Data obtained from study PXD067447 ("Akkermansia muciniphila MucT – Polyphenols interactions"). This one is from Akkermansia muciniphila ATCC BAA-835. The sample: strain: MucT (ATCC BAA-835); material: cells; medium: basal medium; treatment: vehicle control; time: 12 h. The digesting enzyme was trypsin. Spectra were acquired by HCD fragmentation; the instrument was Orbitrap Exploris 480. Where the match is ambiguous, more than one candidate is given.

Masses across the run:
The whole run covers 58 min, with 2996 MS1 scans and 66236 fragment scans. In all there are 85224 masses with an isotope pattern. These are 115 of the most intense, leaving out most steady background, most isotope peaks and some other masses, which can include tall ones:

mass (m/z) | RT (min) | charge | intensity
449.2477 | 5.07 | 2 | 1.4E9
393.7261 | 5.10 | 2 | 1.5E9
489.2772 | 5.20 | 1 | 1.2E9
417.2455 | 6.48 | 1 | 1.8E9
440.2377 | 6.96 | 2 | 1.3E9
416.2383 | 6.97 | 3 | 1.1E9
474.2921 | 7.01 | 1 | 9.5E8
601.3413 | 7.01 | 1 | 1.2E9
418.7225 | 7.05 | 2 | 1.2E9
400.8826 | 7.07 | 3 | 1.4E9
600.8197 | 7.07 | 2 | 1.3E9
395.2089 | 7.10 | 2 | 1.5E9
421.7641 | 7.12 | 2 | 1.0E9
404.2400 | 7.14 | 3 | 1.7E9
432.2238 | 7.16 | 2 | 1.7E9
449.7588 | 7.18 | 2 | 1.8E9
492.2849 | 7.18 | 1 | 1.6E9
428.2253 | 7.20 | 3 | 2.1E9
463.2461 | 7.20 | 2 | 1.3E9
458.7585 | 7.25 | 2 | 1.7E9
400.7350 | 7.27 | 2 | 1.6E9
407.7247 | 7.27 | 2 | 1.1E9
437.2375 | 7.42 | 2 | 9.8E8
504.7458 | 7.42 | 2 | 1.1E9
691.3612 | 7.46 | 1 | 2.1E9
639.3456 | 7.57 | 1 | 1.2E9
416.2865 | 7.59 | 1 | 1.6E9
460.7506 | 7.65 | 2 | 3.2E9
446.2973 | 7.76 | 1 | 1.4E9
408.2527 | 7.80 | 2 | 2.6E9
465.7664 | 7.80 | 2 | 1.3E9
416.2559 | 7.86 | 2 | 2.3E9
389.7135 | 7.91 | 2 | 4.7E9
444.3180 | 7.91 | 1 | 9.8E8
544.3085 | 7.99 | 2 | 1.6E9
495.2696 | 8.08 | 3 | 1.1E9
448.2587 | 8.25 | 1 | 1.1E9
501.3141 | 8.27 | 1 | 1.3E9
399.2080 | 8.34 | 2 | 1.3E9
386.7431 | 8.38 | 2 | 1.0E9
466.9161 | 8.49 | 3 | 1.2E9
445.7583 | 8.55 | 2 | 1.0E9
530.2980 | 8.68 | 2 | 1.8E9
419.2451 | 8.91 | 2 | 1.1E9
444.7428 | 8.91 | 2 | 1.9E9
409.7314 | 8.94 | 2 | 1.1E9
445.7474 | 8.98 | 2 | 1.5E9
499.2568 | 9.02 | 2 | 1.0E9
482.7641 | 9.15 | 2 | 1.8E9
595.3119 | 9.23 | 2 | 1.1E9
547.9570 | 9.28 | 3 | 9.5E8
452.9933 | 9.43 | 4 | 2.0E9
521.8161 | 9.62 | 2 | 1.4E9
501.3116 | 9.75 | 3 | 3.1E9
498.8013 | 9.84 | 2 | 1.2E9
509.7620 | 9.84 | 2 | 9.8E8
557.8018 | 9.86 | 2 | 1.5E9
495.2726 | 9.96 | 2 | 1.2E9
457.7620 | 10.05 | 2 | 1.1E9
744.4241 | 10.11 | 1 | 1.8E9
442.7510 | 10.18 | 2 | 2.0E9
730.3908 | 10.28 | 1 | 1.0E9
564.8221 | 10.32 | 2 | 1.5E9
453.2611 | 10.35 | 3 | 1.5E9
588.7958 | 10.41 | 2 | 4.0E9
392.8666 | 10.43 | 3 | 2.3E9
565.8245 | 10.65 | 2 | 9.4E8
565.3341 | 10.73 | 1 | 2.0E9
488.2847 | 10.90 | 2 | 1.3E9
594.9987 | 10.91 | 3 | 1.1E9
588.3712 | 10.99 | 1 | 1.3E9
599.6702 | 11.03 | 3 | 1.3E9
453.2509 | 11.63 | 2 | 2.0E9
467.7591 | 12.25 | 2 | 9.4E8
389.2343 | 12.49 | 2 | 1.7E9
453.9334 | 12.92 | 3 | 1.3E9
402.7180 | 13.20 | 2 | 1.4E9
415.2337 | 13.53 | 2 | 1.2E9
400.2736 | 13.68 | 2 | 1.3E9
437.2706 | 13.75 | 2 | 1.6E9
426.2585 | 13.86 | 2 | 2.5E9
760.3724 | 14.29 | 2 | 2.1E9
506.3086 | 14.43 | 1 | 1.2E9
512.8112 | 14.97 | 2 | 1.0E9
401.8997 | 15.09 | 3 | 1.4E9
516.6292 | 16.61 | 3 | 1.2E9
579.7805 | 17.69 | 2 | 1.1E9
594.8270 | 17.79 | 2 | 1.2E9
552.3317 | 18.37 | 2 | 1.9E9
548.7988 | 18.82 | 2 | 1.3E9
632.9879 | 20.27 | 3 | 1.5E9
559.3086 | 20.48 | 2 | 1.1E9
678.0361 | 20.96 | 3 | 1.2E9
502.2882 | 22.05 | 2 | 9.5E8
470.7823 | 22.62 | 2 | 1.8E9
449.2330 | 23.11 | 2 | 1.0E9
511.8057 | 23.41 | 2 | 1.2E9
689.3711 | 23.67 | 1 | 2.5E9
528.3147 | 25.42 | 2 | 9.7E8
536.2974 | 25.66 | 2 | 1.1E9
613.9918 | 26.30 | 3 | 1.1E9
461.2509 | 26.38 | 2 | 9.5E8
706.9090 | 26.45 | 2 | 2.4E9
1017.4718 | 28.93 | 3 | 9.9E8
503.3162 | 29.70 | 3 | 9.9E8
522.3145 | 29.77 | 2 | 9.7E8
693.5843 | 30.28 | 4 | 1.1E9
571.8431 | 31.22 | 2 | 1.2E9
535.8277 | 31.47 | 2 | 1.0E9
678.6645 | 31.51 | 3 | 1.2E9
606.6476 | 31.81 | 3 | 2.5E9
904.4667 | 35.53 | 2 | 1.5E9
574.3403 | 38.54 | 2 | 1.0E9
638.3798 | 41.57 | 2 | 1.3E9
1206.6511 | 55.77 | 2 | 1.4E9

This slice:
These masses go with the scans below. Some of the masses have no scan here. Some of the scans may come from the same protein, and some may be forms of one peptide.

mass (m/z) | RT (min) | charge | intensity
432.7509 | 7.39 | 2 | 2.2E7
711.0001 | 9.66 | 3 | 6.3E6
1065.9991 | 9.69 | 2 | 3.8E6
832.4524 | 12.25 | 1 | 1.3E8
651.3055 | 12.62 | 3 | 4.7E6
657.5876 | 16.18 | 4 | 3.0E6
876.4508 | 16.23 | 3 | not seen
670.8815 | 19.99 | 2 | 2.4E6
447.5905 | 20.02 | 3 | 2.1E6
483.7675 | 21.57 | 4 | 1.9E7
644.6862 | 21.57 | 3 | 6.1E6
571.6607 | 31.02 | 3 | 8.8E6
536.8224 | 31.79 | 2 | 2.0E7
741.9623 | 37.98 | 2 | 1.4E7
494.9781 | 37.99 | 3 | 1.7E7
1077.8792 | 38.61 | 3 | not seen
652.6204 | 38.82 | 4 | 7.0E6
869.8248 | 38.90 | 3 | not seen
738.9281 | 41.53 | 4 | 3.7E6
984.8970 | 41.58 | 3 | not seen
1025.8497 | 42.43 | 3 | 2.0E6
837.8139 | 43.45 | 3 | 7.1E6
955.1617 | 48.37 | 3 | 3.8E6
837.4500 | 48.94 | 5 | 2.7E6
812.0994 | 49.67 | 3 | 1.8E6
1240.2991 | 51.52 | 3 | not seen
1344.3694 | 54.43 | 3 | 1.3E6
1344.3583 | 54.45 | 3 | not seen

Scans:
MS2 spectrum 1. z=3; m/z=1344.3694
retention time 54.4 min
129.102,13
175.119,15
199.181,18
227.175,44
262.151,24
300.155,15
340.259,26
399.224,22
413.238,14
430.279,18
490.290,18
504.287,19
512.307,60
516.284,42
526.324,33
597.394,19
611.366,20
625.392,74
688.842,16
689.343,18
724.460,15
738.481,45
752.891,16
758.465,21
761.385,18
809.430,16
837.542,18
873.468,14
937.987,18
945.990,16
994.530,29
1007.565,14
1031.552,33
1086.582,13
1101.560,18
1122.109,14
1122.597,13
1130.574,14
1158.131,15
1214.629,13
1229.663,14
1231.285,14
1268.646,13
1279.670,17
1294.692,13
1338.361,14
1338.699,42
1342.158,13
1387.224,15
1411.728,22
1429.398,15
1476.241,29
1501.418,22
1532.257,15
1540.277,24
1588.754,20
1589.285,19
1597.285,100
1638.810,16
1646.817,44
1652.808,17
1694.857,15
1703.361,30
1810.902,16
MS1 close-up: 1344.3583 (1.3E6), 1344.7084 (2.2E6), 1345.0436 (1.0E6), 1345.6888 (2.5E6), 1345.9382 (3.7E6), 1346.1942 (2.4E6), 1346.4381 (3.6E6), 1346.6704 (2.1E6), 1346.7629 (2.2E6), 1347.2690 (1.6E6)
Peak annotations: 175.119 y1; 758.465 y6; 1031.552 y9; 516.284 y9++; 688.842 y12++; 752.891 y13++; 809.430 y14++; 873.468 y15++; 937.987 y16++; 994.530 y17++; 1086.582 y19++; 1122.109 y20++; 1214.629 y22++; 1411.728 y25++; 1476.241 y26++; 1540.277 y27++; 1597.285 y28++; 1646.817 y29++; 1703.361 y30++; 1268.646 y34+++; 227.175 b2; 340.259 b3; 526.324 b5; 625.392 b6; 738.481 b7; 837.542 b8; 1588.754 y28-NH3++; 1694.857 y30-NH3++; 1294.692 b12-NH3; 199.181 a2; 1338.361 parent-NH3+++; 300.155 internal LAD; 399.224 internal LADV; 413.238 internal LLAD; 689.343 y12++ isotope; 1338.699 parent-NH3+++ isotope
ID: LLLADVLVNQECYQNAAAILEQLKTEDGTDSNRLIR as its M+1 isotope (99%)
Protein: TPR repeat-containing protein (Amuc_0466, B2UNJ2)

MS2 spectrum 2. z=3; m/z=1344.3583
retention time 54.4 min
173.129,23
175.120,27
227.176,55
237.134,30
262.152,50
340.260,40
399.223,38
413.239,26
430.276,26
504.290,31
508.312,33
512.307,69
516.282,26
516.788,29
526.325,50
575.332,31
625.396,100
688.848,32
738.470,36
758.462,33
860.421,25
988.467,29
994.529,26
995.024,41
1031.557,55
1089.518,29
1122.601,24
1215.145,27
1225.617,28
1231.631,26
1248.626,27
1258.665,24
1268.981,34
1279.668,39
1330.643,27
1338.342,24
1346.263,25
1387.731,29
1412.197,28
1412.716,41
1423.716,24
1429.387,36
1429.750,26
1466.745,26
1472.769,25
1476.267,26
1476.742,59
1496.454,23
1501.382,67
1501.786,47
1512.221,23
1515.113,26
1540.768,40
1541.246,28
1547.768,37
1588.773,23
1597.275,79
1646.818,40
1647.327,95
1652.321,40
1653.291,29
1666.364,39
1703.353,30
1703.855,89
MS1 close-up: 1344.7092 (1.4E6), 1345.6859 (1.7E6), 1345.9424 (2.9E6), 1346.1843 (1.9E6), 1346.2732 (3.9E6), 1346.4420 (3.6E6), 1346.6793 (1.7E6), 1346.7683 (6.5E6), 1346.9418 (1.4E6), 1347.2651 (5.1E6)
Peak annotations: 175.120 y1; 758.462 y6; 1031.557 y9; 516.282 y9++; 688.848 y12++; 995.024 y17++; 1122.601 y20++; 1215.145 y22++; 1412.197 y25++; 1476.742 y26++; 1540.768 y27++; 1647.327 y29++; 1703.855 y30++; 1268.981 y34+++; 227.176 b2; 340.260 b3; 526.325 b5; 625.396 b6; 738.470 b7; 1588.773 y28-H2O++; 508.312 b5-H2O; 1338.342 parent-H2O+++; 399.223 internal LADV; 413.239 internal LLAD; 516.788 y9++ isotope
ID: LLLADVLVNQECYQNAAAILEQ(deam)LKTEDGTDSNRLIR (65%); else LLLADVLVNQECYQN(deam)AAAILEQLKTEDGTDSNRLIR (10%); else other (25%)
Protein: TPR repeat-containing protein (Amuc_0466, B2UNJ2), if the peptide is right

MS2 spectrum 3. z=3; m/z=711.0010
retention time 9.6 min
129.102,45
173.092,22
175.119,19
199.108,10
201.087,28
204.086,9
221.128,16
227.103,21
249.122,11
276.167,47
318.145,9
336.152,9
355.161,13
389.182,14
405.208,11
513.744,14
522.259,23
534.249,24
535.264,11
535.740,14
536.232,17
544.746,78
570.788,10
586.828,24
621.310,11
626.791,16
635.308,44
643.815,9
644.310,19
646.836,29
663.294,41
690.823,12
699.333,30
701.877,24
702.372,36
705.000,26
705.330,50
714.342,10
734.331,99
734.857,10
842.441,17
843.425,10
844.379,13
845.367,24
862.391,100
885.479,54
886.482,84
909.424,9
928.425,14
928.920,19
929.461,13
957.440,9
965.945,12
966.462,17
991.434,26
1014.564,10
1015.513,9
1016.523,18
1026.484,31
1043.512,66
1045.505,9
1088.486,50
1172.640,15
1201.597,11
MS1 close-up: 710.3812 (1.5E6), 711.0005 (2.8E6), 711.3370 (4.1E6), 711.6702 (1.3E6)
Peak annotations: 175.119 y1; 276.167 y2; 405.208 y3; 534.249 y4; 663.294 y5; 734.331 y6; 862.391 y7; 991.434 y8; 1088.486 y9; 544.746 y9++; 909.424 y15++; 644.310 y16+++; 201.087 b2; 714.342 b6; 842.441 b7; 929.461 b8; 1043.512 b9; 522.259 b9++; 570.788 b10++; 635.308 b11++; 699.333 b12++; 734.857 b13++; 928.425 b16++; 844.379 y7-H2O; 845.367 y7-NH3; 535.740 y9-H2O++; 536.232 y9-NH3++; 957.440 y16-NH3++; 1026.484 b9-NH3; 513.744 b9-NH3++; 626.791 b11-NH3++; 690.823 b12-NH3++; 173.092 a2; 1015.513 a9; 705.000 parent-H2O+++; 705.330 parent-NH3+++; 199.108 internal PE-CO; 227.103 internal PE; 355.161 internal PEQ; 928.920 b16++ isotope
ID: AEIDREKSNPEQAEEETR (99%)
Protein: TPR repeat-containing protein (Amuc_0466, B2UNJ2)

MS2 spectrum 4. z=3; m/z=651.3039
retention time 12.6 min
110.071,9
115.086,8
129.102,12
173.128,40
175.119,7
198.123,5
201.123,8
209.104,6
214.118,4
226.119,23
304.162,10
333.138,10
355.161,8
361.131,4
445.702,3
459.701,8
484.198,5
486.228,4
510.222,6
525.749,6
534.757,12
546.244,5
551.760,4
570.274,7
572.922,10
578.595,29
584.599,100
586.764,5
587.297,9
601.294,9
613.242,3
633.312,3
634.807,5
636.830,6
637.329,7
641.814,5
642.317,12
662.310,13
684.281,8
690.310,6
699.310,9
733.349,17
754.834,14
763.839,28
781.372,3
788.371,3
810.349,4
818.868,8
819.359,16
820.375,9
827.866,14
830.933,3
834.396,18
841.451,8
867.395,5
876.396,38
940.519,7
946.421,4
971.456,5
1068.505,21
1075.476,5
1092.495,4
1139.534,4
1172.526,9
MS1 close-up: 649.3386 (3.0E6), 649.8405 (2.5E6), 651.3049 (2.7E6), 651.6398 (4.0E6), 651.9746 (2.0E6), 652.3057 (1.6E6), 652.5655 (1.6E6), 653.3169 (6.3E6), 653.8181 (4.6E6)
Peak annotations: 175.119 y1; 304.162 y2; 662.310 y6; 733.349 y7; 834.396 y8; 971.456 y9; 486.228 y9++; 1068.505 y10; 534.757 y10++; 1139.534 y11; 570.274 y11++; 699.310 y13++; 763.839 y14++; 827.866 y15++; 876.396 y16++; 584.599 y16+++; 201.123 b2; 525.749 y10-H2O++; 690.310 y13-H2O++; 754.834 y14-H2O++; 818.868 y15-H2O++; 819.359 y15-NH3++; 867.395 y16-H2O++; 173.128 a2; 198.123 internal PQ-CO; 226.119 internal PQ; 355.161 internal PQE; 613.242 internal PQEEE; 684.281 internal PQEEEA; 110.071 immonium H
ID: SLPQEEEAPHTAGTAEER (99%)
Protein: TPR repeat-containing protein (Amuc_0466, B2UNJ2)

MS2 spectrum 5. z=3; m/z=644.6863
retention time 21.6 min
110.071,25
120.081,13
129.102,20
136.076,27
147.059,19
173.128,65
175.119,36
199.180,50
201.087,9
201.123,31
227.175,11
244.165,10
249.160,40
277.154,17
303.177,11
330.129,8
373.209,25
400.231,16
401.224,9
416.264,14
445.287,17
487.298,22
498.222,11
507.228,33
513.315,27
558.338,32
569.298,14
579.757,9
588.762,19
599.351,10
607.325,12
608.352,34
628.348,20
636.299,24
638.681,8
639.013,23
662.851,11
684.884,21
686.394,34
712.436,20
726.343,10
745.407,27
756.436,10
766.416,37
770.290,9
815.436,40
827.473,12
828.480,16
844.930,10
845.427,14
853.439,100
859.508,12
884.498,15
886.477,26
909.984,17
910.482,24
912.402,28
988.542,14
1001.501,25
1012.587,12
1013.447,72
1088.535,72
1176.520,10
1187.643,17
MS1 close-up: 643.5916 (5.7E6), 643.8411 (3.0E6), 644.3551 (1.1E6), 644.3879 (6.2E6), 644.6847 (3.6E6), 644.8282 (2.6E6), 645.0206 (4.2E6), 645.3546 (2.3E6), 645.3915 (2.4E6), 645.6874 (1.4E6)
Peak annotations: 175.119 y1; 445.287 y4; 608.352 y5; 745.407 y6; 373.209 y6++; 909.984 y15++; 599.351 b5; 712.436 b6; 859.508 b7; 988.542 b8; 1187.643 b10; 662.851 b11++; 638.681 parent-H2O+++; 639.013 parent-NH3+++; 110.071 immonium H; 120.081 immonium F; 136.076 immonium Y; 910.482 y15++ isotope
ID: LRESILFEQAHYAAKR (99%)
Protein: TPR repeat-containing protein (Amuc_0466, B2UNJ2)
Apparently also in the isolation window: SLSDAEQAALQR, 2+, precursor 644.83. Ions: 201.123 b2; 303.177 y2; 416.264 y3; 487.298 y4; 558.338 y5; 686.394 y6; 815.436 y7; 886.477 y8; 1001.501 y9; 1088.535 y10

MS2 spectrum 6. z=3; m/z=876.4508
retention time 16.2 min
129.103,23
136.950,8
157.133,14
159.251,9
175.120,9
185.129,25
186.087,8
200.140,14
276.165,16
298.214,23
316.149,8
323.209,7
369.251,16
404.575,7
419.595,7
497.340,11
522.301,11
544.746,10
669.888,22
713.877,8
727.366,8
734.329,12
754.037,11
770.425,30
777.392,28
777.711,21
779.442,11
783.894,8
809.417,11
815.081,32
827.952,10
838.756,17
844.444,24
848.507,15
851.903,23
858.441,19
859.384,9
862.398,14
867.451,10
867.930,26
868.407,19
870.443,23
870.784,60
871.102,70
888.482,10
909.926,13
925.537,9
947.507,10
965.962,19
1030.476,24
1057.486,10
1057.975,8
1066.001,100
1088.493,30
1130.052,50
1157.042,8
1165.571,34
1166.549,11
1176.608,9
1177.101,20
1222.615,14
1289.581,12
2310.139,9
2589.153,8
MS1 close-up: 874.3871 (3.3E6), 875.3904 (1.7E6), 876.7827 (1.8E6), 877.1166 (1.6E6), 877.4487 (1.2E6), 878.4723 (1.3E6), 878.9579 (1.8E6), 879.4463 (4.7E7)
Relative to scan 3, this peptide measures about 496.35 Da heavier. Recurring here: scan 3's y1, y2, y6, y7, y9 and y9++. Shifted by that mass, divided by the ion's charge: scan 3's b9++ to 770.425 (b14++ here), b12++ to 947.507 (b17++ here), b16++ to 1176.608 (b21++ here).
Peak annotations: 175.120 y1; 276.165 y2; 734.329 y6; 862.398 y7; 1088.493 y9; 544.746 y9++; 1289.581 y11; 851.903 y14++; 965.962 y16++; 1030.476 y17++; 1066.001 y18++; 1130.052 y19++; 1165.571 y20++; 815.081 y21+++; 838.756 y22+++; 185.129 b2; 298.214 b3; 369.251 b4; 497.340 b5; 925.537 b9; 669.888 b12++; 770.425 b14++; 947.507 b17++; 1176.608 b21++; 1057.486 y18-NH3++; 1157.042 y20-NH3++; 157.133 a2; 870.443 parent-H2O+++; 870.784 parent-NH3+++; 200.140 internal AK; 1177.101 b21++ isotope
ID: LALAKAEIDREKSNPEQAEEETR (99%)
Protein: TPR repeat-containing protein (Amuc_0466, B2UNJ2)

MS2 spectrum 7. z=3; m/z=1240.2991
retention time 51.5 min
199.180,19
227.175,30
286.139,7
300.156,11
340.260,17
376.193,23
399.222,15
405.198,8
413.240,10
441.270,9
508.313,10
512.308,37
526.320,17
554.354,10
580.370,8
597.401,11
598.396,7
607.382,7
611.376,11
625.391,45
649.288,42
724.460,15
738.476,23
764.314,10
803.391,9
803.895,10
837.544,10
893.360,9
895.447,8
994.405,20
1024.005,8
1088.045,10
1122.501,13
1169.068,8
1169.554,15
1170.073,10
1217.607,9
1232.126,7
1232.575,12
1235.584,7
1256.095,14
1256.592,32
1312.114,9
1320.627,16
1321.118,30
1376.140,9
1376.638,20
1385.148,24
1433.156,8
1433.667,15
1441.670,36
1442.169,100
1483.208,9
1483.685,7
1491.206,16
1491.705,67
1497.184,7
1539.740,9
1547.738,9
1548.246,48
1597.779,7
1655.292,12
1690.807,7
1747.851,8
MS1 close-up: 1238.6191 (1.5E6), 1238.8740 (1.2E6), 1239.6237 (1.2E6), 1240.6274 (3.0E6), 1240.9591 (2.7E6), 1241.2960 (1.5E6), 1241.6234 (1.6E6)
Peak annotations: 376.193 y3; 649.288 y6; 764.314 y7; 893.360 y8; 994.405 y9; 1122.501 y10; 1235.584 y11; 803.391 y14++; 895.447 y16++; 1169.068 y21++; 1256.095 y22++; 1320.627 y23++; 1441.670 y25++; 1491.206 y26++; 1547.738 y27++; 227.175 b2; 340.260 b3; 526.320 b5; 625.391 b6; 738.476 b7; 837.544 b8; 1312.114 y23-NH3++; 1376.140 y24-NH3++; 1433.156 y25-NH3++; 508.313 b5-H2O; 607.382 b6-H2O; 199.180 a2; 597.401 a6; 286.139 internal ADV; 300.156 internal LAD; 399.222 internal LADV; 413.240 internal LLAD; 803.895 y14++ isotope; 1256.592 y22++ isotope; 1321.118 y23++ isotope; 1376.638 y24-NH3++ isotope; 1433.667 y25-NH3++ isotope; 1442.169 y25++ isotope
ID: LLLADVLVNQEC(pam)YQNAAAILEQLKTEDGTDSNR (90%)
Protein: TPR repeat-containing protein (Amuc_0466, B2UNJ2)

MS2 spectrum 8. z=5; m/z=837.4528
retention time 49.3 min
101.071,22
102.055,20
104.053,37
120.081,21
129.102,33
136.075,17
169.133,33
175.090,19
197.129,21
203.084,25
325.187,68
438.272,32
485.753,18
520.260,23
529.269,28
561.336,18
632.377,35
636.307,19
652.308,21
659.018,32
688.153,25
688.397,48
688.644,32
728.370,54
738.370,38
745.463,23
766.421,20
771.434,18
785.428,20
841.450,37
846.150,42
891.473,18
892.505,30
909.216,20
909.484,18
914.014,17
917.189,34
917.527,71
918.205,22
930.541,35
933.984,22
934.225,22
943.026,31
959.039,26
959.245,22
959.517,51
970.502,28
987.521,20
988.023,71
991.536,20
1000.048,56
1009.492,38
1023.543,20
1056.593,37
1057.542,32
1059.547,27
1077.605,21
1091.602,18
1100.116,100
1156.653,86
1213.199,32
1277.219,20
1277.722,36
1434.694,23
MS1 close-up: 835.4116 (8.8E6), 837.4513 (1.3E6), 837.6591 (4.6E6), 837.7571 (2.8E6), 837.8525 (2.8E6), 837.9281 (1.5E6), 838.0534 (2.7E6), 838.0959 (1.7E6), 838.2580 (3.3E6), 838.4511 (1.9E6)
Peak annotations: 892.505 y15++; 943.026 y16++; 1000.048 y17++; 1056.593 y18++; 1100.116 y19++; 1156.653 y20++; 771.434 y20+++; 1213.199 y21++; 1277.219 y22++; 917.189 y24+++; 203.084 b2; 1434.694 b13; 991.536 y17-NH3++; 1091.602 y19-NH3++; 652.308 b12-H2O++; 175.090 a2; 325.187 internal PVQ; 438.272 internal LPVQ; 101.071 immonium Q; 102.055 immonium E; 104.053 immonium M; 136.075 immonium Y; 917.527 y24+++ isotope; 1277.722 y22++ isotope
ID: MAEEGLSKYPQSLPVQILSLNTITVLLDKNRLQDAER (90%)
Protein: TPR repeat-containing protein (Amuc_0466, B2UNJ2)

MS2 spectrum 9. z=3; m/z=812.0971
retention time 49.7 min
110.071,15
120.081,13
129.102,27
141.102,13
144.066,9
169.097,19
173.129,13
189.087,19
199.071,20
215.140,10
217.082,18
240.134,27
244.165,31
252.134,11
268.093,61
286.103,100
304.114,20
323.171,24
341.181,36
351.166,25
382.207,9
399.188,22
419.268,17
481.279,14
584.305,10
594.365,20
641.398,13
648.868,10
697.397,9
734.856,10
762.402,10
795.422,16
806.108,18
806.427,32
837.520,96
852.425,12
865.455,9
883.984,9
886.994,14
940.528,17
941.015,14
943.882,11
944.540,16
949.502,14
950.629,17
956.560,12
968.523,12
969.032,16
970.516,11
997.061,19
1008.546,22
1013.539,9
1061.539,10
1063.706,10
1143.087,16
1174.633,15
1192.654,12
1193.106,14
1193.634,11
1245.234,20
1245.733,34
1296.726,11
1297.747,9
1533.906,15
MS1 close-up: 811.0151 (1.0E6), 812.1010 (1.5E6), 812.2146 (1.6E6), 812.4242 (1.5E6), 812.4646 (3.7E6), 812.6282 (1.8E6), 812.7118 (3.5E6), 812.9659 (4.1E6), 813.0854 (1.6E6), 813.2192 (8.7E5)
Peak annotations: 1061.539 y10; 1174.633 y11; 886.994 y17++; 968.523 y18++; 129.102 y1-H2O; 351.166 b4-NH3; 806.108 parent-H2O+++; 806.427 parent-NH3+++; 969.032 y18++ isotope
ID: QPAAMYAMGILLLEKDDLSGAVK (60%); else other (40%)
Protein: TPR repeat-containing protein (Amuc_0466, B2UNJ2), if the peptide is right

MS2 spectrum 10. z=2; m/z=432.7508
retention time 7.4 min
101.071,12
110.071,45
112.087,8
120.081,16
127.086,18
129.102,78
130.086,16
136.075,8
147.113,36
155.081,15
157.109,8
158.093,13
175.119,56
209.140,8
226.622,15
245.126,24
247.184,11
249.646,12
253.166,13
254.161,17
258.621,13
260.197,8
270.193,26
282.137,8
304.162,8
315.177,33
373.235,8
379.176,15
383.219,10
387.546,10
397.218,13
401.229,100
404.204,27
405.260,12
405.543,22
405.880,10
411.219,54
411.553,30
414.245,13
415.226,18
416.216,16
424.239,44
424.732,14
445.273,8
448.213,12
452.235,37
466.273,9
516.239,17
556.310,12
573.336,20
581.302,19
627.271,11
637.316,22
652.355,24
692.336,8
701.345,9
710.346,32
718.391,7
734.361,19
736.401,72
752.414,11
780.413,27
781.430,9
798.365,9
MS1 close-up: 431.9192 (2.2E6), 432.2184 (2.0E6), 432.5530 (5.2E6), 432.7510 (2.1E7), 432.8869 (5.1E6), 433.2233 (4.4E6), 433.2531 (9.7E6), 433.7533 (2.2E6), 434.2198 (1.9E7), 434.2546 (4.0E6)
Peak annotations: 147.113 y1; 260.197 y2; 445.273 y4; 573.336 y5; 736.401 y6; 718.391 b6; 129.102 y1-H2O; 130.086 y1-NH3; 556.310 y5-NH3; 424.239 parent-NH3++; 101.071 immonium Q; 136.075 immonium Y
ID: KYQQGLK (99%)
Protein: TPR repeat-containing protein (Amuc_0466, B2UNJ2)
Apparently also in the isolation window: RPFPPGQHGM(ox)R, 3+, precursor 432.55. Ions: 175.119 y1; 254.161 b2; 379.176 y3; 401.229 b3; 652.355 b6; 780.413 b7; 798.365 y7

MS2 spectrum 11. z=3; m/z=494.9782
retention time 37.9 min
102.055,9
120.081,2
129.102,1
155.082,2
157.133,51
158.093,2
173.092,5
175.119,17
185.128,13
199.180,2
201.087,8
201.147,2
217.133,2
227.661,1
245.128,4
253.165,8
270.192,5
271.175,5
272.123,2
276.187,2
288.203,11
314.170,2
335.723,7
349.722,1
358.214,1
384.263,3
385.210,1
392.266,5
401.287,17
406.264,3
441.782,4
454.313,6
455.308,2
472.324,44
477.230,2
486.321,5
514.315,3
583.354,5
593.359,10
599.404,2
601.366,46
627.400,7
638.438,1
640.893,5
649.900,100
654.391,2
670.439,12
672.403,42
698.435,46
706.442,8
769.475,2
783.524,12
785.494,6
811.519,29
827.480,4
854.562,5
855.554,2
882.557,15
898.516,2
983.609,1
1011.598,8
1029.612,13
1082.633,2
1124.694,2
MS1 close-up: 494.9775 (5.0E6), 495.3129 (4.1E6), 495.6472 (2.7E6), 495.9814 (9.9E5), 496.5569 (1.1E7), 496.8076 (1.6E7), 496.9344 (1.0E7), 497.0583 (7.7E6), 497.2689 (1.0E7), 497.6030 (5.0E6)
Peak annotations: 175.119 y1; 288.203 y2; 401.287 y3; 201.147 y3++; 472.324 y4; 601.366 y5; 672.403 y6; 785.494 y7; 1029.612 y9; 593.359 y10++; 649.900 y11++; 706.442 y12++; 185.128 b2; 454.313 b4; 227.661 b4++; 276.187 b5++; 698.435 b6; 349.722 b6++; 811.519 b7; 406.264 b7++; 882.557 b8; 441.782 b8++; 1011.598 b9; 1082.633 b10; 158.093 y1-NH3; 270.192 y2-H2O; 271.175 y2-NH3; 384.263 y3-NH3; 583.354 y5-H2O; 654.391 y6-H2O; 640.893 y11-H2O++; 157.133 a2; 670.439 a6; 783.524 a7; 854.562 a8; 983.609 a9; 173.092 internal AE-CO; 201.087 internal AE; 217.133 internal PF-CO; 245.128 internal PF; 272.123 internal AEA; 314.170 internal LAE; 358.214 internal PFL; 385.210 internal LAEA; 514.315 internal IRPF; 102.055 immonium E; 120.081 immonium F
ID: AIIRPFLAEALIR (99%)
Protein: TPR repeat-containing protein (Amuc_0466, B2UNJ2)

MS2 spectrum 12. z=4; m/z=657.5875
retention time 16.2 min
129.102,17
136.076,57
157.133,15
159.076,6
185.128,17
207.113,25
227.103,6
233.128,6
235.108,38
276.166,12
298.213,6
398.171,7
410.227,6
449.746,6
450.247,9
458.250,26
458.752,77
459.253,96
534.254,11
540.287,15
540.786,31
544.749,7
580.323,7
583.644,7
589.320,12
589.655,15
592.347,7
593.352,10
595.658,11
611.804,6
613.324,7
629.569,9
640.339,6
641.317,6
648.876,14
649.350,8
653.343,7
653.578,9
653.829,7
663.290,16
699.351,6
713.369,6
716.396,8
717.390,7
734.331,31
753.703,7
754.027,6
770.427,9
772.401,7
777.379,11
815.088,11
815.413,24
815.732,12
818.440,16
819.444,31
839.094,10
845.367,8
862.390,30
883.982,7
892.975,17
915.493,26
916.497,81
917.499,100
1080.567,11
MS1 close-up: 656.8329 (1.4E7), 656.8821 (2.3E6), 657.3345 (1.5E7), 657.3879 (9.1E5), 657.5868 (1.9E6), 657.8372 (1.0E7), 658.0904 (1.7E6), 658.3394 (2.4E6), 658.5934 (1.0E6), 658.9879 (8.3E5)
The same neutral mass as scan 6, in a different charge state and at about the same time. Recurring here: that scan's b2, b3, b14++, y2, y6, y7 and y9++.
Peak annotations: 276.166 y2; 534.254 y4; 663.290 y5; 734.331 y6; 862.390 y7; 544.749 y9++; 753.703 y19+++; 777.379 y20+++; 185.128 b2; 298.213 b3; 770.427 b14++; 589.320 b16+++; 845.367 y7-NH3; 157.133 a2; 589.655 b16+++ isotope
ID: LALAKAEIDREKSNPEQAEEETR (90%)
Protein: TPR repeat-containing protein (Amuc_0466, B2UNJ2)
Apparently also in the isolation window: AYYPPEPYKGK, 2+, precursor 656.83. Ions: 235.108 b2; 398.171 b3; 592.347 y5; 818.440 y7; 915.493 y8

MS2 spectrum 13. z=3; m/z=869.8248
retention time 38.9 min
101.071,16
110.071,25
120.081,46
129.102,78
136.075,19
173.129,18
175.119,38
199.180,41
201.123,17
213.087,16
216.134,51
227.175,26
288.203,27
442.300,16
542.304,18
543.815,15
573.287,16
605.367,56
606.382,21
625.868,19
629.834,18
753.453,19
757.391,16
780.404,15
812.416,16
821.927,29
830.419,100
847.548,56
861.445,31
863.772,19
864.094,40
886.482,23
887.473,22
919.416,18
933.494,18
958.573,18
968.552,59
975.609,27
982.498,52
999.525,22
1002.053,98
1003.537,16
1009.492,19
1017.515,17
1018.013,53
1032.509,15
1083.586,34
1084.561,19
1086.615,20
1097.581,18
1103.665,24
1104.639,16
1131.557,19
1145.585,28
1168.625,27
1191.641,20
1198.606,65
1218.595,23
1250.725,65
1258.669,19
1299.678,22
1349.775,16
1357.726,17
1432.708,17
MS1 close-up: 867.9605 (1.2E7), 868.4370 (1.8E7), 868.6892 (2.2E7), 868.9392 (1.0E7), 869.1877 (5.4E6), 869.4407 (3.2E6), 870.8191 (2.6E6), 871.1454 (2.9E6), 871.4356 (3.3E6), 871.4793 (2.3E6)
Peak annotations: 847.548 y8; 975.609 y9; 1103.665 y10; 1250.725 y11; 625.868 y11++; 1349.775 y12; 1002.053 y19++; 1083.586 y20++; 227.175 b2; 442.300 b4; 605.367 b5; 933.494 b9; 1145.585 b11; 573.287 b11++; 1258.669 b12; 629.834 b12++; 1357.726 b13; 129.102 y1-H2O; 958.573 y9-NH3; 1086.615 y10-NH3; 543.815 y10-NH3++; 199.180 a2; 101.071 immonium Q; 120.081 immonium F; 136.075 immonium Y
ID: LISKYPGSSPDLVFQQGALAFLKK (90%)
Protein: TPR repeat-containing protein (Amuc_0466, B2UNJ2)

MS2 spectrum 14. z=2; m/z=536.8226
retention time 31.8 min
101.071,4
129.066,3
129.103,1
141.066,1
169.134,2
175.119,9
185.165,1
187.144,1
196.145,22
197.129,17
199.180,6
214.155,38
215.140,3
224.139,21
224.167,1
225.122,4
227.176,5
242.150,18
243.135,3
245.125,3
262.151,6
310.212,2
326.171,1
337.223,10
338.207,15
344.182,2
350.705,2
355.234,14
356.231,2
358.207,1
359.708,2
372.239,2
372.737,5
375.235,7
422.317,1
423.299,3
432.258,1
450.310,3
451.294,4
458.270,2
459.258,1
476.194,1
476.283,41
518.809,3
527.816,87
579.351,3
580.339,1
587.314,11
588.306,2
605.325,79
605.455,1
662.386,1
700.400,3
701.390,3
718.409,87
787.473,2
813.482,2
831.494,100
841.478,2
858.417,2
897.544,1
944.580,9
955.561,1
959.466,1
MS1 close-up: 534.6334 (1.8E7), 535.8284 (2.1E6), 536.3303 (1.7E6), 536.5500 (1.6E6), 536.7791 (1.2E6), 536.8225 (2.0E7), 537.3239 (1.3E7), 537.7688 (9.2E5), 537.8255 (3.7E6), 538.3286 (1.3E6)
Peak annotations: 175.119 y1; 262.151 y2; 375.235 y3; 476.283 y4; 605.325 y5; 718.409 y6; 359.708 y6++; 831.494 y7; 944.580 y8; 242.150 b2; 355.234 b3; 245.125 y2-NH3; 358.207 y3-NH3; 458.270 y4-H2O; 459.258 y4-NH3; 587.314 y5-H2O; 700.400 y6-H2O; 350.705 y6-H2O++; 813.482 y7-H2O; 224.139 b2-H2O; 225.122 b2-NH3; 337.223 b3-H2O; 338.207 b3-NH3; 450.310 b4-H2O; 451.294 b4-NH3; 579.351 b5-H2O; 580.339 b5-NH3; 101.071 a1; 214.155 a2; 527.816 parent-H2O++; 187.144 internal TL-CO; 197.129 internal TL-H2O; 199.180 internal LL-CO; 215.140 internal TL; 227.176 internal LL; 243.135 internal LE; 326.171 internal LET-H2O; 344.182 internal LET
ID: QLLLETLSR (99%)
Protein: TPR repeat-containing protein (Amuc_0466, B2UNJ2)

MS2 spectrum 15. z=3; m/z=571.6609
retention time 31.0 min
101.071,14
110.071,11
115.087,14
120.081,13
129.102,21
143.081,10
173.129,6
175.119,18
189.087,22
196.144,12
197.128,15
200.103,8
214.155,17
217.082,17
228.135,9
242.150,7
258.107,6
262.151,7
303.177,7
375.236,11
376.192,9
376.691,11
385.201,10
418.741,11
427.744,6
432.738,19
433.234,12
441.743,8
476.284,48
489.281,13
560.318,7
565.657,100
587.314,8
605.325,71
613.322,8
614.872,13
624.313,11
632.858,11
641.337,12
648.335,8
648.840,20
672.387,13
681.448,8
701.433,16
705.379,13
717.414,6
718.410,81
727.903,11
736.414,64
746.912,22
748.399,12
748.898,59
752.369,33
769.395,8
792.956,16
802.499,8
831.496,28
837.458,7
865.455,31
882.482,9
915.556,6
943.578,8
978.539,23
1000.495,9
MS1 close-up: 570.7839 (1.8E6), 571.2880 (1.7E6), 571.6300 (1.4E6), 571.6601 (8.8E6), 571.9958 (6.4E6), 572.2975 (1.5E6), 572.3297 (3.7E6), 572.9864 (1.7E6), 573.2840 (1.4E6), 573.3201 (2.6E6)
Relative to scan 14, this peptide measures about 640.33 Da heavier. Recurring here: that scan's b2, y1, y2, y3, y4, y5, y6 and y7.
Peak annotations: 175.119 y1; 262.151 y2; 375.236 y3; 476.284 y4; 605.325 y5; 718.410 y6; 831.496 y7; 614.872 y10++; 672.387 y11++; 736.414 y12++; 792.956 y13++; 242.150 b2; 641.337 b5; 769.395 b6; 385.201 b6++; 882.482 b7; 441.743 b7++; 587.314 y5-H2O; 727.903 y12-NH3++; 624.313 b5-NH3; 752.369 b6-NH3; 376.192 b6-H2O++; 376.691 b6-NH3++; 865.455 b7-NH3; 432.738 b7-H2O++; 433.234 b7-NH3++; 978.539 b8-NH3; 489.281 b8-H2O++; 717.414 b12-H2O++; 101.071 a1; 214.155 a2; 565.657 parent-H2O+++
ID: QLQDRQLLLETLSR (99%)
Protein: TPR repeat-containing protein (Amuc_0466, B2UNJ2)

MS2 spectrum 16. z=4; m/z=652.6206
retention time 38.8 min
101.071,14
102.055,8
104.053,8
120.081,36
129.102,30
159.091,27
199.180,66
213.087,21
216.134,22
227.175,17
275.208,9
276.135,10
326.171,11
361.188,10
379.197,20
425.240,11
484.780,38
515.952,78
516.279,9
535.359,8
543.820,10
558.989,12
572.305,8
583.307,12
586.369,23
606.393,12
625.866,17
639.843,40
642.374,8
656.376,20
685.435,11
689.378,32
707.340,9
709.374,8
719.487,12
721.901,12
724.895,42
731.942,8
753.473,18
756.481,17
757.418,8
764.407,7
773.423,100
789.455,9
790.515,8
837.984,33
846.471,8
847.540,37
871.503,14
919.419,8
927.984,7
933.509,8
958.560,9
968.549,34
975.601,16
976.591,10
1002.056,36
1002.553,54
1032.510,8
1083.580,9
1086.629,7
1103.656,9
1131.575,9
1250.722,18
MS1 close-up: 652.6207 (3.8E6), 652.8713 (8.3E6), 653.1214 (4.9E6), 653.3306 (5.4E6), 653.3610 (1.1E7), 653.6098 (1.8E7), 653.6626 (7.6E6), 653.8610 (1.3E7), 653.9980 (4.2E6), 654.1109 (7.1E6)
The same neutral mass as scan 13, at another charge and at about the same time. The peaks in common include scan 13's b9, y8, y9, y10, y11, y11++, y19++ and y20++.
Peak annotations: 275.208 y2; 535.359 y4; 606.393 y5; 719.487 y6; 790.515 y7; 847.540 y8; 975.601 y9; 1103.656 y10; 1250.722 y11; 625.866 y11++; 731.942 y13++; 789.455 y14++; 837.984 y15++; 558.989 y15+++; 1002.056 y19++; 1083.580 y20++; 227.175 b2; 846.471 b8; 933.509 b9; 129.102 y1-H2O; 958.560 y9-NH3; 1086.629 y10-NH3; 543.820 y10-NH3++; 199.180 a2; 326.171 internal PDL; 361.188 internal SKY-H2O; 379.197 internal SKY; 425.240 internal PDLV; 572.305 internal PDLVF; 101.071 immonium Q; 120.081 immonium F; 1002.553 y19++ isotope
ID: LISKYPGSSPDLVFQQGALAFLKK (99%)
Protein: TPR repeat-containing protein (Amuc_0466, B2UNJ2)
Apparently also in the isolation window: VRVLDGIKMEAVMAEPDAVNALIR, 4+, precursor 653.36. Ions: 586.369 y5; 685.435 y6; 871.503 y8; 968.549 y9

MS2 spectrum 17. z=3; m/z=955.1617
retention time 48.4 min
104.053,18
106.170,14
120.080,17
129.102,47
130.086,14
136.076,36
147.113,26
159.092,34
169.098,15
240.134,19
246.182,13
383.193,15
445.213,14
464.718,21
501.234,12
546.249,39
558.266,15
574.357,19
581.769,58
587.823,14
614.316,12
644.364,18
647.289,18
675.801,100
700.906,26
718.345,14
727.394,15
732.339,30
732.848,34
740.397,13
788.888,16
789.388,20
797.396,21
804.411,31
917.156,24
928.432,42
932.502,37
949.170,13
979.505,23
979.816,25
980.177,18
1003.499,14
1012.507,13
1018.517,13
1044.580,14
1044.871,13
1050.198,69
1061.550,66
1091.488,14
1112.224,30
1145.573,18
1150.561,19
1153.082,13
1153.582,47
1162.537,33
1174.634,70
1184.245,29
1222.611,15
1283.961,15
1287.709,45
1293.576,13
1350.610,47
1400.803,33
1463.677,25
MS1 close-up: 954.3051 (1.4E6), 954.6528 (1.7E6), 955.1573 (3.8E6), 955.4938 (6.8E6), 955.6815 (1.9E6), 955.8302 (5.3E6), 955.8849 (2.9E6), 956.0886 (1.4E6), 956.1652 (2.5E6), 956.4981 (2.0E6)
Peak annotations: 147.113 y1; 246.182 y2; 574.357 y6; 804.411 y8; 932.502 y9; 1061.550 y10; 1174.634 y11; 587.823 y11++; 1287.709 y12; 644.364 y12++; 1400.803 y13; 700.906 y13++; 558.266 b5; 797.396 b8; 928.432 b9; 464.718 b9++; 1091.488 b10; 546.249 b10++; 1162.537 b11; 581.769 b11++; 1293.576 b12; 647.289 b12++; 1350.610 b13; 675.801 b13++; 1463.677 b14; 732.339 b14++; 788.888 b15++; 1145.573 b21++; 129.102 y1-H2O; 130.086 y1-NH3; 949.170 parent-H2O+++; 169.098 internal PA; 240.134 internal PAA; 104.053 immonium M; 136.076 immonium Y; 789.388 b15++ isotope
ID: DASRQPAAMYAMGILLLEKDDLSGAVK (99%)
Protein: TPR repeat-containing protein (Amuc_0466, B2UNJ2)

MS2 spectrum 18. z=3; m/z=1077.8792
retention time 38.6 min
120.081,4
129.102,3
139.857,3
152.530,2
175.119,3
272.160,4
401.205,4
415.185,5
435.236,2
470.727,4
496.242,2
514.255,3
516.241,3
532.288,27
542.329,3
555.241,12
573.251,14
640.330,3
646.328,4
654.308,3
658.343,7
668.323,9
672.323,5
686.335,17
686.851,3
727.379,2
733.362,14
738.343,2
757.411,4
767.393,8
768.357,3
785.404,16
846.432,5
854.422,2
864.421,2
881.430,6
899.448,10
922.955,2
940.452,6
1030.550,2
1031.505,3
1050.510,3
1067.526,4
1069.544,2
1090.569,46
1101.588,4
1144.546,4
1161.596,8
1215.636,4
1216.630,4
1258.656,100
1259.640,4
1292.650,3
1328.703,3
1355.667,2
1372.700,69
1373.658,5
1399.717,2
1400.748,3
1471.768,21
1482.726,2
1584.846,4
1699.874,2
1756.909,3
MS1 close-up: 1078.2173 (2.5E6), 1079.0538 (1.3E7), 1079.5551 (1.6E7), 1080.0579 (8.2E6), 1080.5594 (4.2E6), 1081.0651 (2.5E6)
Peak annotations: 1030.550 y11; 1101.588 y12; 1215.636 y13; 1328.703 y14; 646.328 b6; 516.241 b10++; 1144.546 b11; 881.430 b16++; 129.102 y1-H2O; 727.379 y16-NH3++; 415.185 b8-NH3++; 120.081 immonium F; 1216.630 y13 isotope
ID: RASETTAENALFNENLAALNANDASGAAALIK (90%)
Protein: TPR repeat-containing protein (Amuc_0466, B2UNJ2)

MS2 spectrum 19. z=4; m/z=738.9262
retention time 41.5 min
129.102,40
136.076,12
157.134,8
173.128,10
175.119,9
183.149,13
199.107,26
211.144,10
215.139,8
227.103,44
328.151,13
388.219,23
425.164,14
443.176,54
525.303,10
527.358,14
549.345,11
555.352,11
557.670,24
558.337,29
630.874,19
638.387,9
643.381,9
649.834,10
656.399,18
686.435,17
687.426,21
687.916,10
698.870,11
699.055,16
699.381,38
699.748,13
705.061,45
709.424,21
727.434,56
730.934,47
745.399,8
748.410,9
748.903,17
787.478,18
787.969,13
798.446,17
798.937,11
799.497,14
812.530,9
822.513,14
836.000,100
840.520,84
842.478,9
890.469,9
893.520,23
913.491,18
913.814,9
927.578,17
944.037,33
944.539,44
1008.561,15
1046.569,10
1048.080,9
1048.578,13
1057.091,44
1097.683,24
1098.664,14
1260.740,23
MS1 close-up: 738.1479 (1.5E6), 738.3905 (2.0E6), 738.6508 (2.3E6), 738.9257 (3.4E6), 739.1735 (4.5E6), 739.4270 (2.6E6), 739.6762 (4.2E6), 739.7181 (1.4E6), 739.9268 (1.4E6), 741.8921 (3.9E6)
Peak annotations: 175.119 y1; 558.337 y5; 686.435 y6; 927.578 y8; 1097.683 y10; 549.345 y10++; 1260.740 y11; 630.874 y11++; 687.426 y12++; 730.934 y13++; 787.478 y14++; 836.000 y15++; 557.670 y15+++; 893.520 y16++; 944.037 y17++; 1008.561 y18++; 1057.091 y19++; 705.061 y19+++; 555.352 b5; 656.399 b6; 727.434 b7; 840.520 b8; 1048.080 y19-H2O++; 1048.578 y19-NH3++; 638.387 b6-H2O; 709.424 b7-H2O; 822.513 b8-H2O; 525.303 b10-NH3++; 157.134 a2; 527.358 a5; 812.530 a8; 183.149 internal IP-CO; 199.107 internal PE-CO; 211.144 internal IP; 215.139 internal LT; 227.103 internal PE; 328.151 internal PET; 443.176 internal PETD; 136.076 immonium Y; 944.539 y17++ isotope
ID: ALEKLTAIPETDPLSLYGLQLKAQLAR (99%)
Protein: TPR repeat-containing protein (Amuc_0466, B2UNJ2)

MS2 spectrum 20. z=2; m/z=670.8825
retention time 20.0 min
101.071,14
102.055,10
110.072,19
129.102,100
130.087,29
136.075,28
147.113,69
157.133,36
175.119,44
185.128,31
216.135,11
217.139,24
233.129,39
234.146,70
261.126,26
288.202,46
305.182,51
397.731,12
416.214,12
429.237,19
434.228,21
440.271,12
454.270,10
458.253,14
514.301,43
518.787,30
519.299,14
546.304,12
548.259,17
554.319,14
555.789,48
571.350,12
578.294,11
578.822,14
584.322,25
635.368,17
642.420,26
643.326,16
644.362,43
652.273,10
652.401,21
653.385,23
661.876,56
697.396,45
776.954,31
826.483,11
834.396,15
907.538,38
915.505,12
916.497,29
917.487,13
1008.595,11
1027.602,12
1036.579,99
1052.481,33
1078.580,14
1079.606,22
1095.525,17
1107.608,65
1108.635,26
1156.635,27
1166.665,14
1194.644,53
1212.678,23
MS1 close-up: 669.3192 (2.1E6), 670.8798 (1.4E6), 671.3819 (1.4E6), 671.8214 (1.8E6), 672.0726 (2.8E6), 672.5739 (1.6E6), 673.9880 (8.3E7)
Peak annotations: 147.113 y1; 234.146 y2; 305.182 y3; 434.228 y4; 644.362 y6; 1027.602 y9; 514.301 y9++; 1156.635 y10; 578.822 y10++; 635.368 y11++; 185.128 b2; 584.322 b5; 697.396 b6; 397.731 b7++; 907.538 b8; 454.270 b8++; 1036.579 b9; 518.787 b9++; 1107.608 b10; 554.319 b10++; 1194.644 b11; 129.102 y1-H2O; 130.087 y1-NH3; 216.135 y2-H2O; 416.214 y4-H2O; 157.133 a2; 661.876 parent-H2O++; 102.055 immonium E
ID: ALENRLPLEASK (99%)
Protein: TPR repeat-containing protein (Amuc_0466, B2UNJ2)

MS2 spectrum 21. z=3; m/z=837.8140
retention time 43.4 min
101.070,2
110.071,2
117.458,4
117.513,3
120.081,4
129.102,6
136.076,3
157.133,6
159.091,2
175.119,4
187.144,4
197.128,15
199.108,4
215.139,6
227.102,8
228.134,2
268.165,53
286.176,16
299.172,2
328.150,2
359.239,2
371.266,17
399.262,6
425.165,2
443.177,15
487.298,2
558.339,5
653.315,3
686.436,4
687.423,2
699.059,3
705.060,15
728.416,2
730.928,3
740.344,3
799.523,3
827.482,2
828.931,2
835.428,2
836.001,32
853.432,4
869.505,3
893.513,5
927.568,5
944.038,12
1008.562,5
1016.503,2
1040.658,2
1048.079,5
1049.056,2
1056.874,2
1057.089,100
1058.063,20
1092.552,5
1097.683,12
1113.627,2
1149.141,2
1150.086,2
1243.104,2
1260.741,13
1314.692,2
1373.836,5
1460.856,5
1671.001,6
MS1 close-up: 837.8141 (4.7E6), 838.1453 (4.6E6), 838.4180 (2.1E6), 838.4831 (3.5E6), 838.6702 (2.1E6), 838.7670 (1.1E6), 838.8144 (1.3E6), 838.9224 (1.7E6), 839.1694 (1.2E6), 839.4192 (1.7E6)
Relative to scan 19, this peptide measures about 441.26 Da lighter. Recurring here: scan 19's y11, y12++, y13++, y15++, y16++, y17++, y18++ and y19++. Moved by the same mass: that scan's b6 to 215.139 (b2 here), b7 to 286.176 (b3 here), b8 to 399.262 (b4 here).
Peak annotations: 175.119 y1; 359.239 y3; 487.298 y4; 558.339 y5; 686.436 y6; 799.523 y7; 927.568 y8; 1040.658 y9; 1097.683 y10; 1260.741 y11; 1373.836 y12; 687.423 y12++; 1460.856 y13; 730.928 y13++; 1671.001 y15; 836.001 y15++; 893.513 y16++; 944.038 y17++; 1008.562 y18++; 1057.089 y19++; 1113.627 y20++; 1149.141 y21++; 215.139 b2; 286.176 b3; 399.262 b4; 827.482 y15-NH3++; 1048.079 y19-H2O++; 197.128 b2-H2O; 268.165 b3-H2O; 187.144 a2; 371.266 a4; 199.108 internal PE-CO; 227.102 internal PE; 299.172 internal GLQ; 328.150 internal PET; 443.177 internal PETD; 653.315 internal PETDPL; 101.070 immonium Q; 136.076 immonium Y
ID: LTAIPETDPLSLYGLQLKAQLAR (99%)
Protein: TPR repeat-containing protein (Amuc_0466, B2UNJ2)

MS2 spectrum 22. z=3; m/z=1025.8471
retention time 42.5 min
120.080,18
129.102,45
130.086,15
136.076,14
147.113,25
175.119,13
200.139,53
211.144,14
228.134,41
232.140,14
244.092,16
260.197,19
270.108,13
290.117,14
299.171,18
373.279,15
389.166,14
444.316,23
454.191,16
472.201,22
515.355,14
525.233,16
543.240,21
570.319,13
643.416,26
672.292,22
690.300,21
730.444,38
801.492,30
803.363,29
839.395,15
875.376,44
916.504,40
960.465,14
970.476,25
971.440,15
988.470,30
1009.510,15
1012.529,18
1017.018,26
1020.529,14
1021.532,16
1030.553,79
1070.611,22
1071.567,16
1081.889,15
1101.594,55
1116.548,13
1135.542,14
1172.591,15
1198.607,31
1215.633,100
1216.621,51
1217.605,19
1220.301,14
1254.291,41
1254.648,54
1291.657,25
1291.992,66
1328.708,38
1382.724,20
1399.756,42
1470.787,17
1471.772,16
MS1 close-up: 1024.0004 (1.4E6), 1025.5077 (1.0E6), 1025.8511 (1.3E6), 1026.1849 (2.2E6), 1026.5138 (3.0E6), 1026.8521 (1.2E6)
Compared with scan 18, this peptide measures about 156.10 Da lighter. Recurring here: that scan's y11, y12, y13 and y14. Moved by the same mass: that scan's b11 to 988.470 (b10 here).
Peak annotations: 147.113 y1; 260.197 y2; 373.279 y3; 444.316 y4; 515.355 y5; 643.416 y7; 730.444 y8; 801.492 y9; 916.504 y10; 1030.553 y11; 1101.594 y12; 1215.633 y13; 1328.708 y14; 1399.756 y15; 1470.787 y16; 389.166 b4; 690.300 b7; 875.376 b9; 988.470 b10; 1135.542 b11; 129.102 y1-H2O; 130.086 y1-NH3; 1012.529 y11-H2O; 1198.607 y13-NH3; 1382.724 y15-NH3; 270.108 b3-H2O; 472.201 b5-H2O; 543.240 b6-H2O; 672.292 b7-H2O; 971.440 b10-NH3; 960.465 a10; 200.139 internal NL-CO; 228.134 internal NL; 244.092 internal EN; 299.171 internal NAL; 120.080 immonium F
ID: ASETTAENALFNENLAALNANDASGAAALIK (99%)
Protein: TPR repeat-containing protein (Amuc_0466, B2UNJ2)

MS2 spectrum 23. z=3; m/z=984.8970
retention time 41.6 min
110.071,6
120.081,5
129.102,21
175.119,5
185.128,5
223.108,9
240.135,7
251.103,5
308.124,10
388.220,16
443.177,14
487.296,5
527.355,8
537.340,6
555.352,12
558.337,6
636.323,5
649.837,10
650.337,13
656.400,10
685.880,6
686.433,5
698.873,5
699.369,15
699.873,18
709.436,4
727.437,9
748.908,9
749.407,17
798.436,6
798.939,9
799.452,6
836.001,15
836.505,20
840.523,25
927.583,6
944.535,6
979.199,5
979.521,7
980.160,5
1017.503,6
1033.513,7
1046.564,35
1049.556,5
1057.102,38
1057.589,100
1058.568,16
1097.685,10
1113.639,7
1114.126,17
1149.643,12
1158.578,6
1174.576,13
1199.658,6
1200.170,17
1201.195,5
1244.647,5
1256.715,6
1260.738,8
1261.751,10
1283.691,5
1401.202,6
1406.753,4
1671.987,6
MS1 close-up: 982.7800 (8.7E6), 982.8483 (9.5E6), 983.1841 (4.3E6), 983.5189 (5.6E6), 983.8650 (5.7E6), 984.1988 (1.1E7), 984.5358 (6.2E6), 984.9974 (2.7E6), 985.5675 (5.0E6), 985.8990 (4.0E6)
The same neutral mass as scan 19, in a different charge state and at about the same time. Recurring here: that scan's y1, y5, y6, y8, y10, y11, y15++ and y19++.
Peak annotations: 175.119 y1; 487.296 y4; 558.337 y5; 686.433 y6; 927.583 y8; 1097.685 y10; 1260.738 y11; 836.001 y15++; 1057.102 y19++; 1113.639 y20++; 1199.658 y22++; 185.128 b2; 555.352 b5; 656.400 b6; 727.437 b7; 840.523 b8; 537.340 b5-H2O; 709.436 b7-H2O; 1149.643 b11-H2O; 527.355 a5; 443.177 internal PETD; 836.505 y15++ isotope; 1261.751 y11 isotope
ID: ALEKLTAIPETDPLSLYGLQLKAQLAR (99%)
Protein: TPR repeat-containing protein (Amuc_0466, B2UNJ2)

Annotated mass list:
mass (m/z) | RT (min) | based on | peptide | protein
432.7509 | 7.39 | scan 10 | KYQQGLK | TPR repeat-containing protein (B2UNJ2)
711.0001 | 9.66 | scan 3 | AEIDREKSNPEQAEEETR | TPR repeat-containing protein (B2UNJ2)
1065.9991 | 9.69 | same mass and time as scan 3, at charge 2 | AEIDREKSNPEQAEEETR | TPR repeat-containing protein (B2UNJ2)
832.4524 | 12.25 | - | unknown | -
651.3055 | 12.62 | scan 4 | SLPQEEEAPHTAGTAEER | TPR repeat-containing protein (B2UNJ2)
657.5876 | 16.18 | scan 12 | LALAKAEIDREKSNPEQAEEETR | TPR repeat-containing protein (B2UNJ2)
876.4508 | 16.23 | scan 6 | LALAKAEIDREKSNPEQAEEETR | TPR repeat-containing protein (B2UNJ2)
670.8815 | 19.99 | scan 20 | ALENRLPLEASK | TPR repeat-containing protein (B2UNJ2)
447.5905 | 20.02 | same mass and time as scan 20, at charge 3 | ALENRLPLEASK | TPR repeat-containing protein (B2UNJ2)
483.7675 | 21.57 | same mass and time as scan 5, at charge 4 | LRESILFEQAHYAAKR | TPR repeat-containing protein (B2UNJ2)
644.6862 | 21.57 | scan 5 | LRESILFEQAHYAAKR | TPR repeat-containing protein (B2UNJ2)
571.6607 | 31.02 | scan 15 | QLQDRQLLLETLSR | TPR repeat-containing protein (B2UNJ2)
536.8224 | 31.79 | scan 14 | QLLLETLSR | TPR repeat-containing protein (B2UNJ2)
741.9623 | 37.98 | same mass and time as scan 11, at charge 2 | AIIRPFLAEALIR | TPR repeat-containing protein (B2UNJ2)
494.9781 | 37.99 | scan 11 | AIIRPFLAEALIR | TPR repeat-containing protein (B2UNJ2)
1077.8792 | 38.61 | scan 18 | RASETTAENALFNENLAALNANDASGAAALIK | TPR repeat-containing protein (B2UNJ2)
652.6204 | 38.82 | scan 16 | LISKYPGSSPDLVFQQGALAFLKK | TPR repeat-containing protein (B2UNJ2)
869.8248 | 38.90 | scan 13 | LISKYPGSSPDLVFQQGALAFLKK | TPR repeat-containing protein (B2UNJ2)
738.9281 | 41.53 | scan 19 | ALEKLTAIPETDPLSLYGLQLKAQLAR | TPR repeat-containing protein (B2UNJ2)
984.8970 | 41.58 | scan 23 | ALEKLTAIPETDPLSLYGLQLKAQLAR | TPR repeat-containing protein (B2UNJ2)
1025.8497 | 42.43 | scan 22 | ASETTAENALFNENLAALNANDASGAAALIK | TPR repeat-containing protein (B2UNJ2)
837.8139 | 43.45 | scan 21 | LTAIPETDPLSLYGLQLKAQLAR | TPR repeat-containing protein (B2UNJ2)
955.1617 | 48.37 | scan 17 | DASRQPAAMYAMGILLLEKDDLSGAVK | TPR repeat-containing protein (B2UNJ2)
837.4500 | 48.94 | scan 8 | MAEEGLSKYPQSLPVQILSLNTITVLLDKNRLQDAER | TPR repeat-containing protein (B2UNJ2)
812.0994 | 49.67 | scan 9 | QPAAMYAMGILLLEKDDLSGAVK (uncertain) | TPR repeat-containing protein (B2UNJ2), if the peptide is right
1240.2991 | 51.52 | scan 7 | LLLADVLVNQEC(pam)YQNAAAILEQLKTEDGTDSNR | TPR repeat-containing protein (B2UNJ2)
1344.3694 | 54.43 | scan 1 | LLLADVLVNQECYQNAAAILEQLKTEDGTDSNRLIR as its M+1 isotope | TPR repeat-containing protein (B2UNJ2)
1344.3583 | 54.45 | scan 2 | LLLADVLVNQECYQNAAAILEQ(deam)LKTEDGTDSNRLIR (uncertain) | TPR repeat-containing protein (B2UNJ2), if the peptide is right

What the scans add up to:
- Scans 1, 3, 4, 5, 6, 7, 8, 10, 11, 12, 13, 14, 15, 16, 17, 18, 19, 20, 21, 22 and 23: 18 peptides of TPR repeat-containing protein (Amuc_0466, B2UNJ2). These scans cover residues 53-71, 88-100, 137-177, 192-227, 270-310, 355-442, 457-488 and 496-511 of its 884 residues. Scans 2 and 9 may belong here too.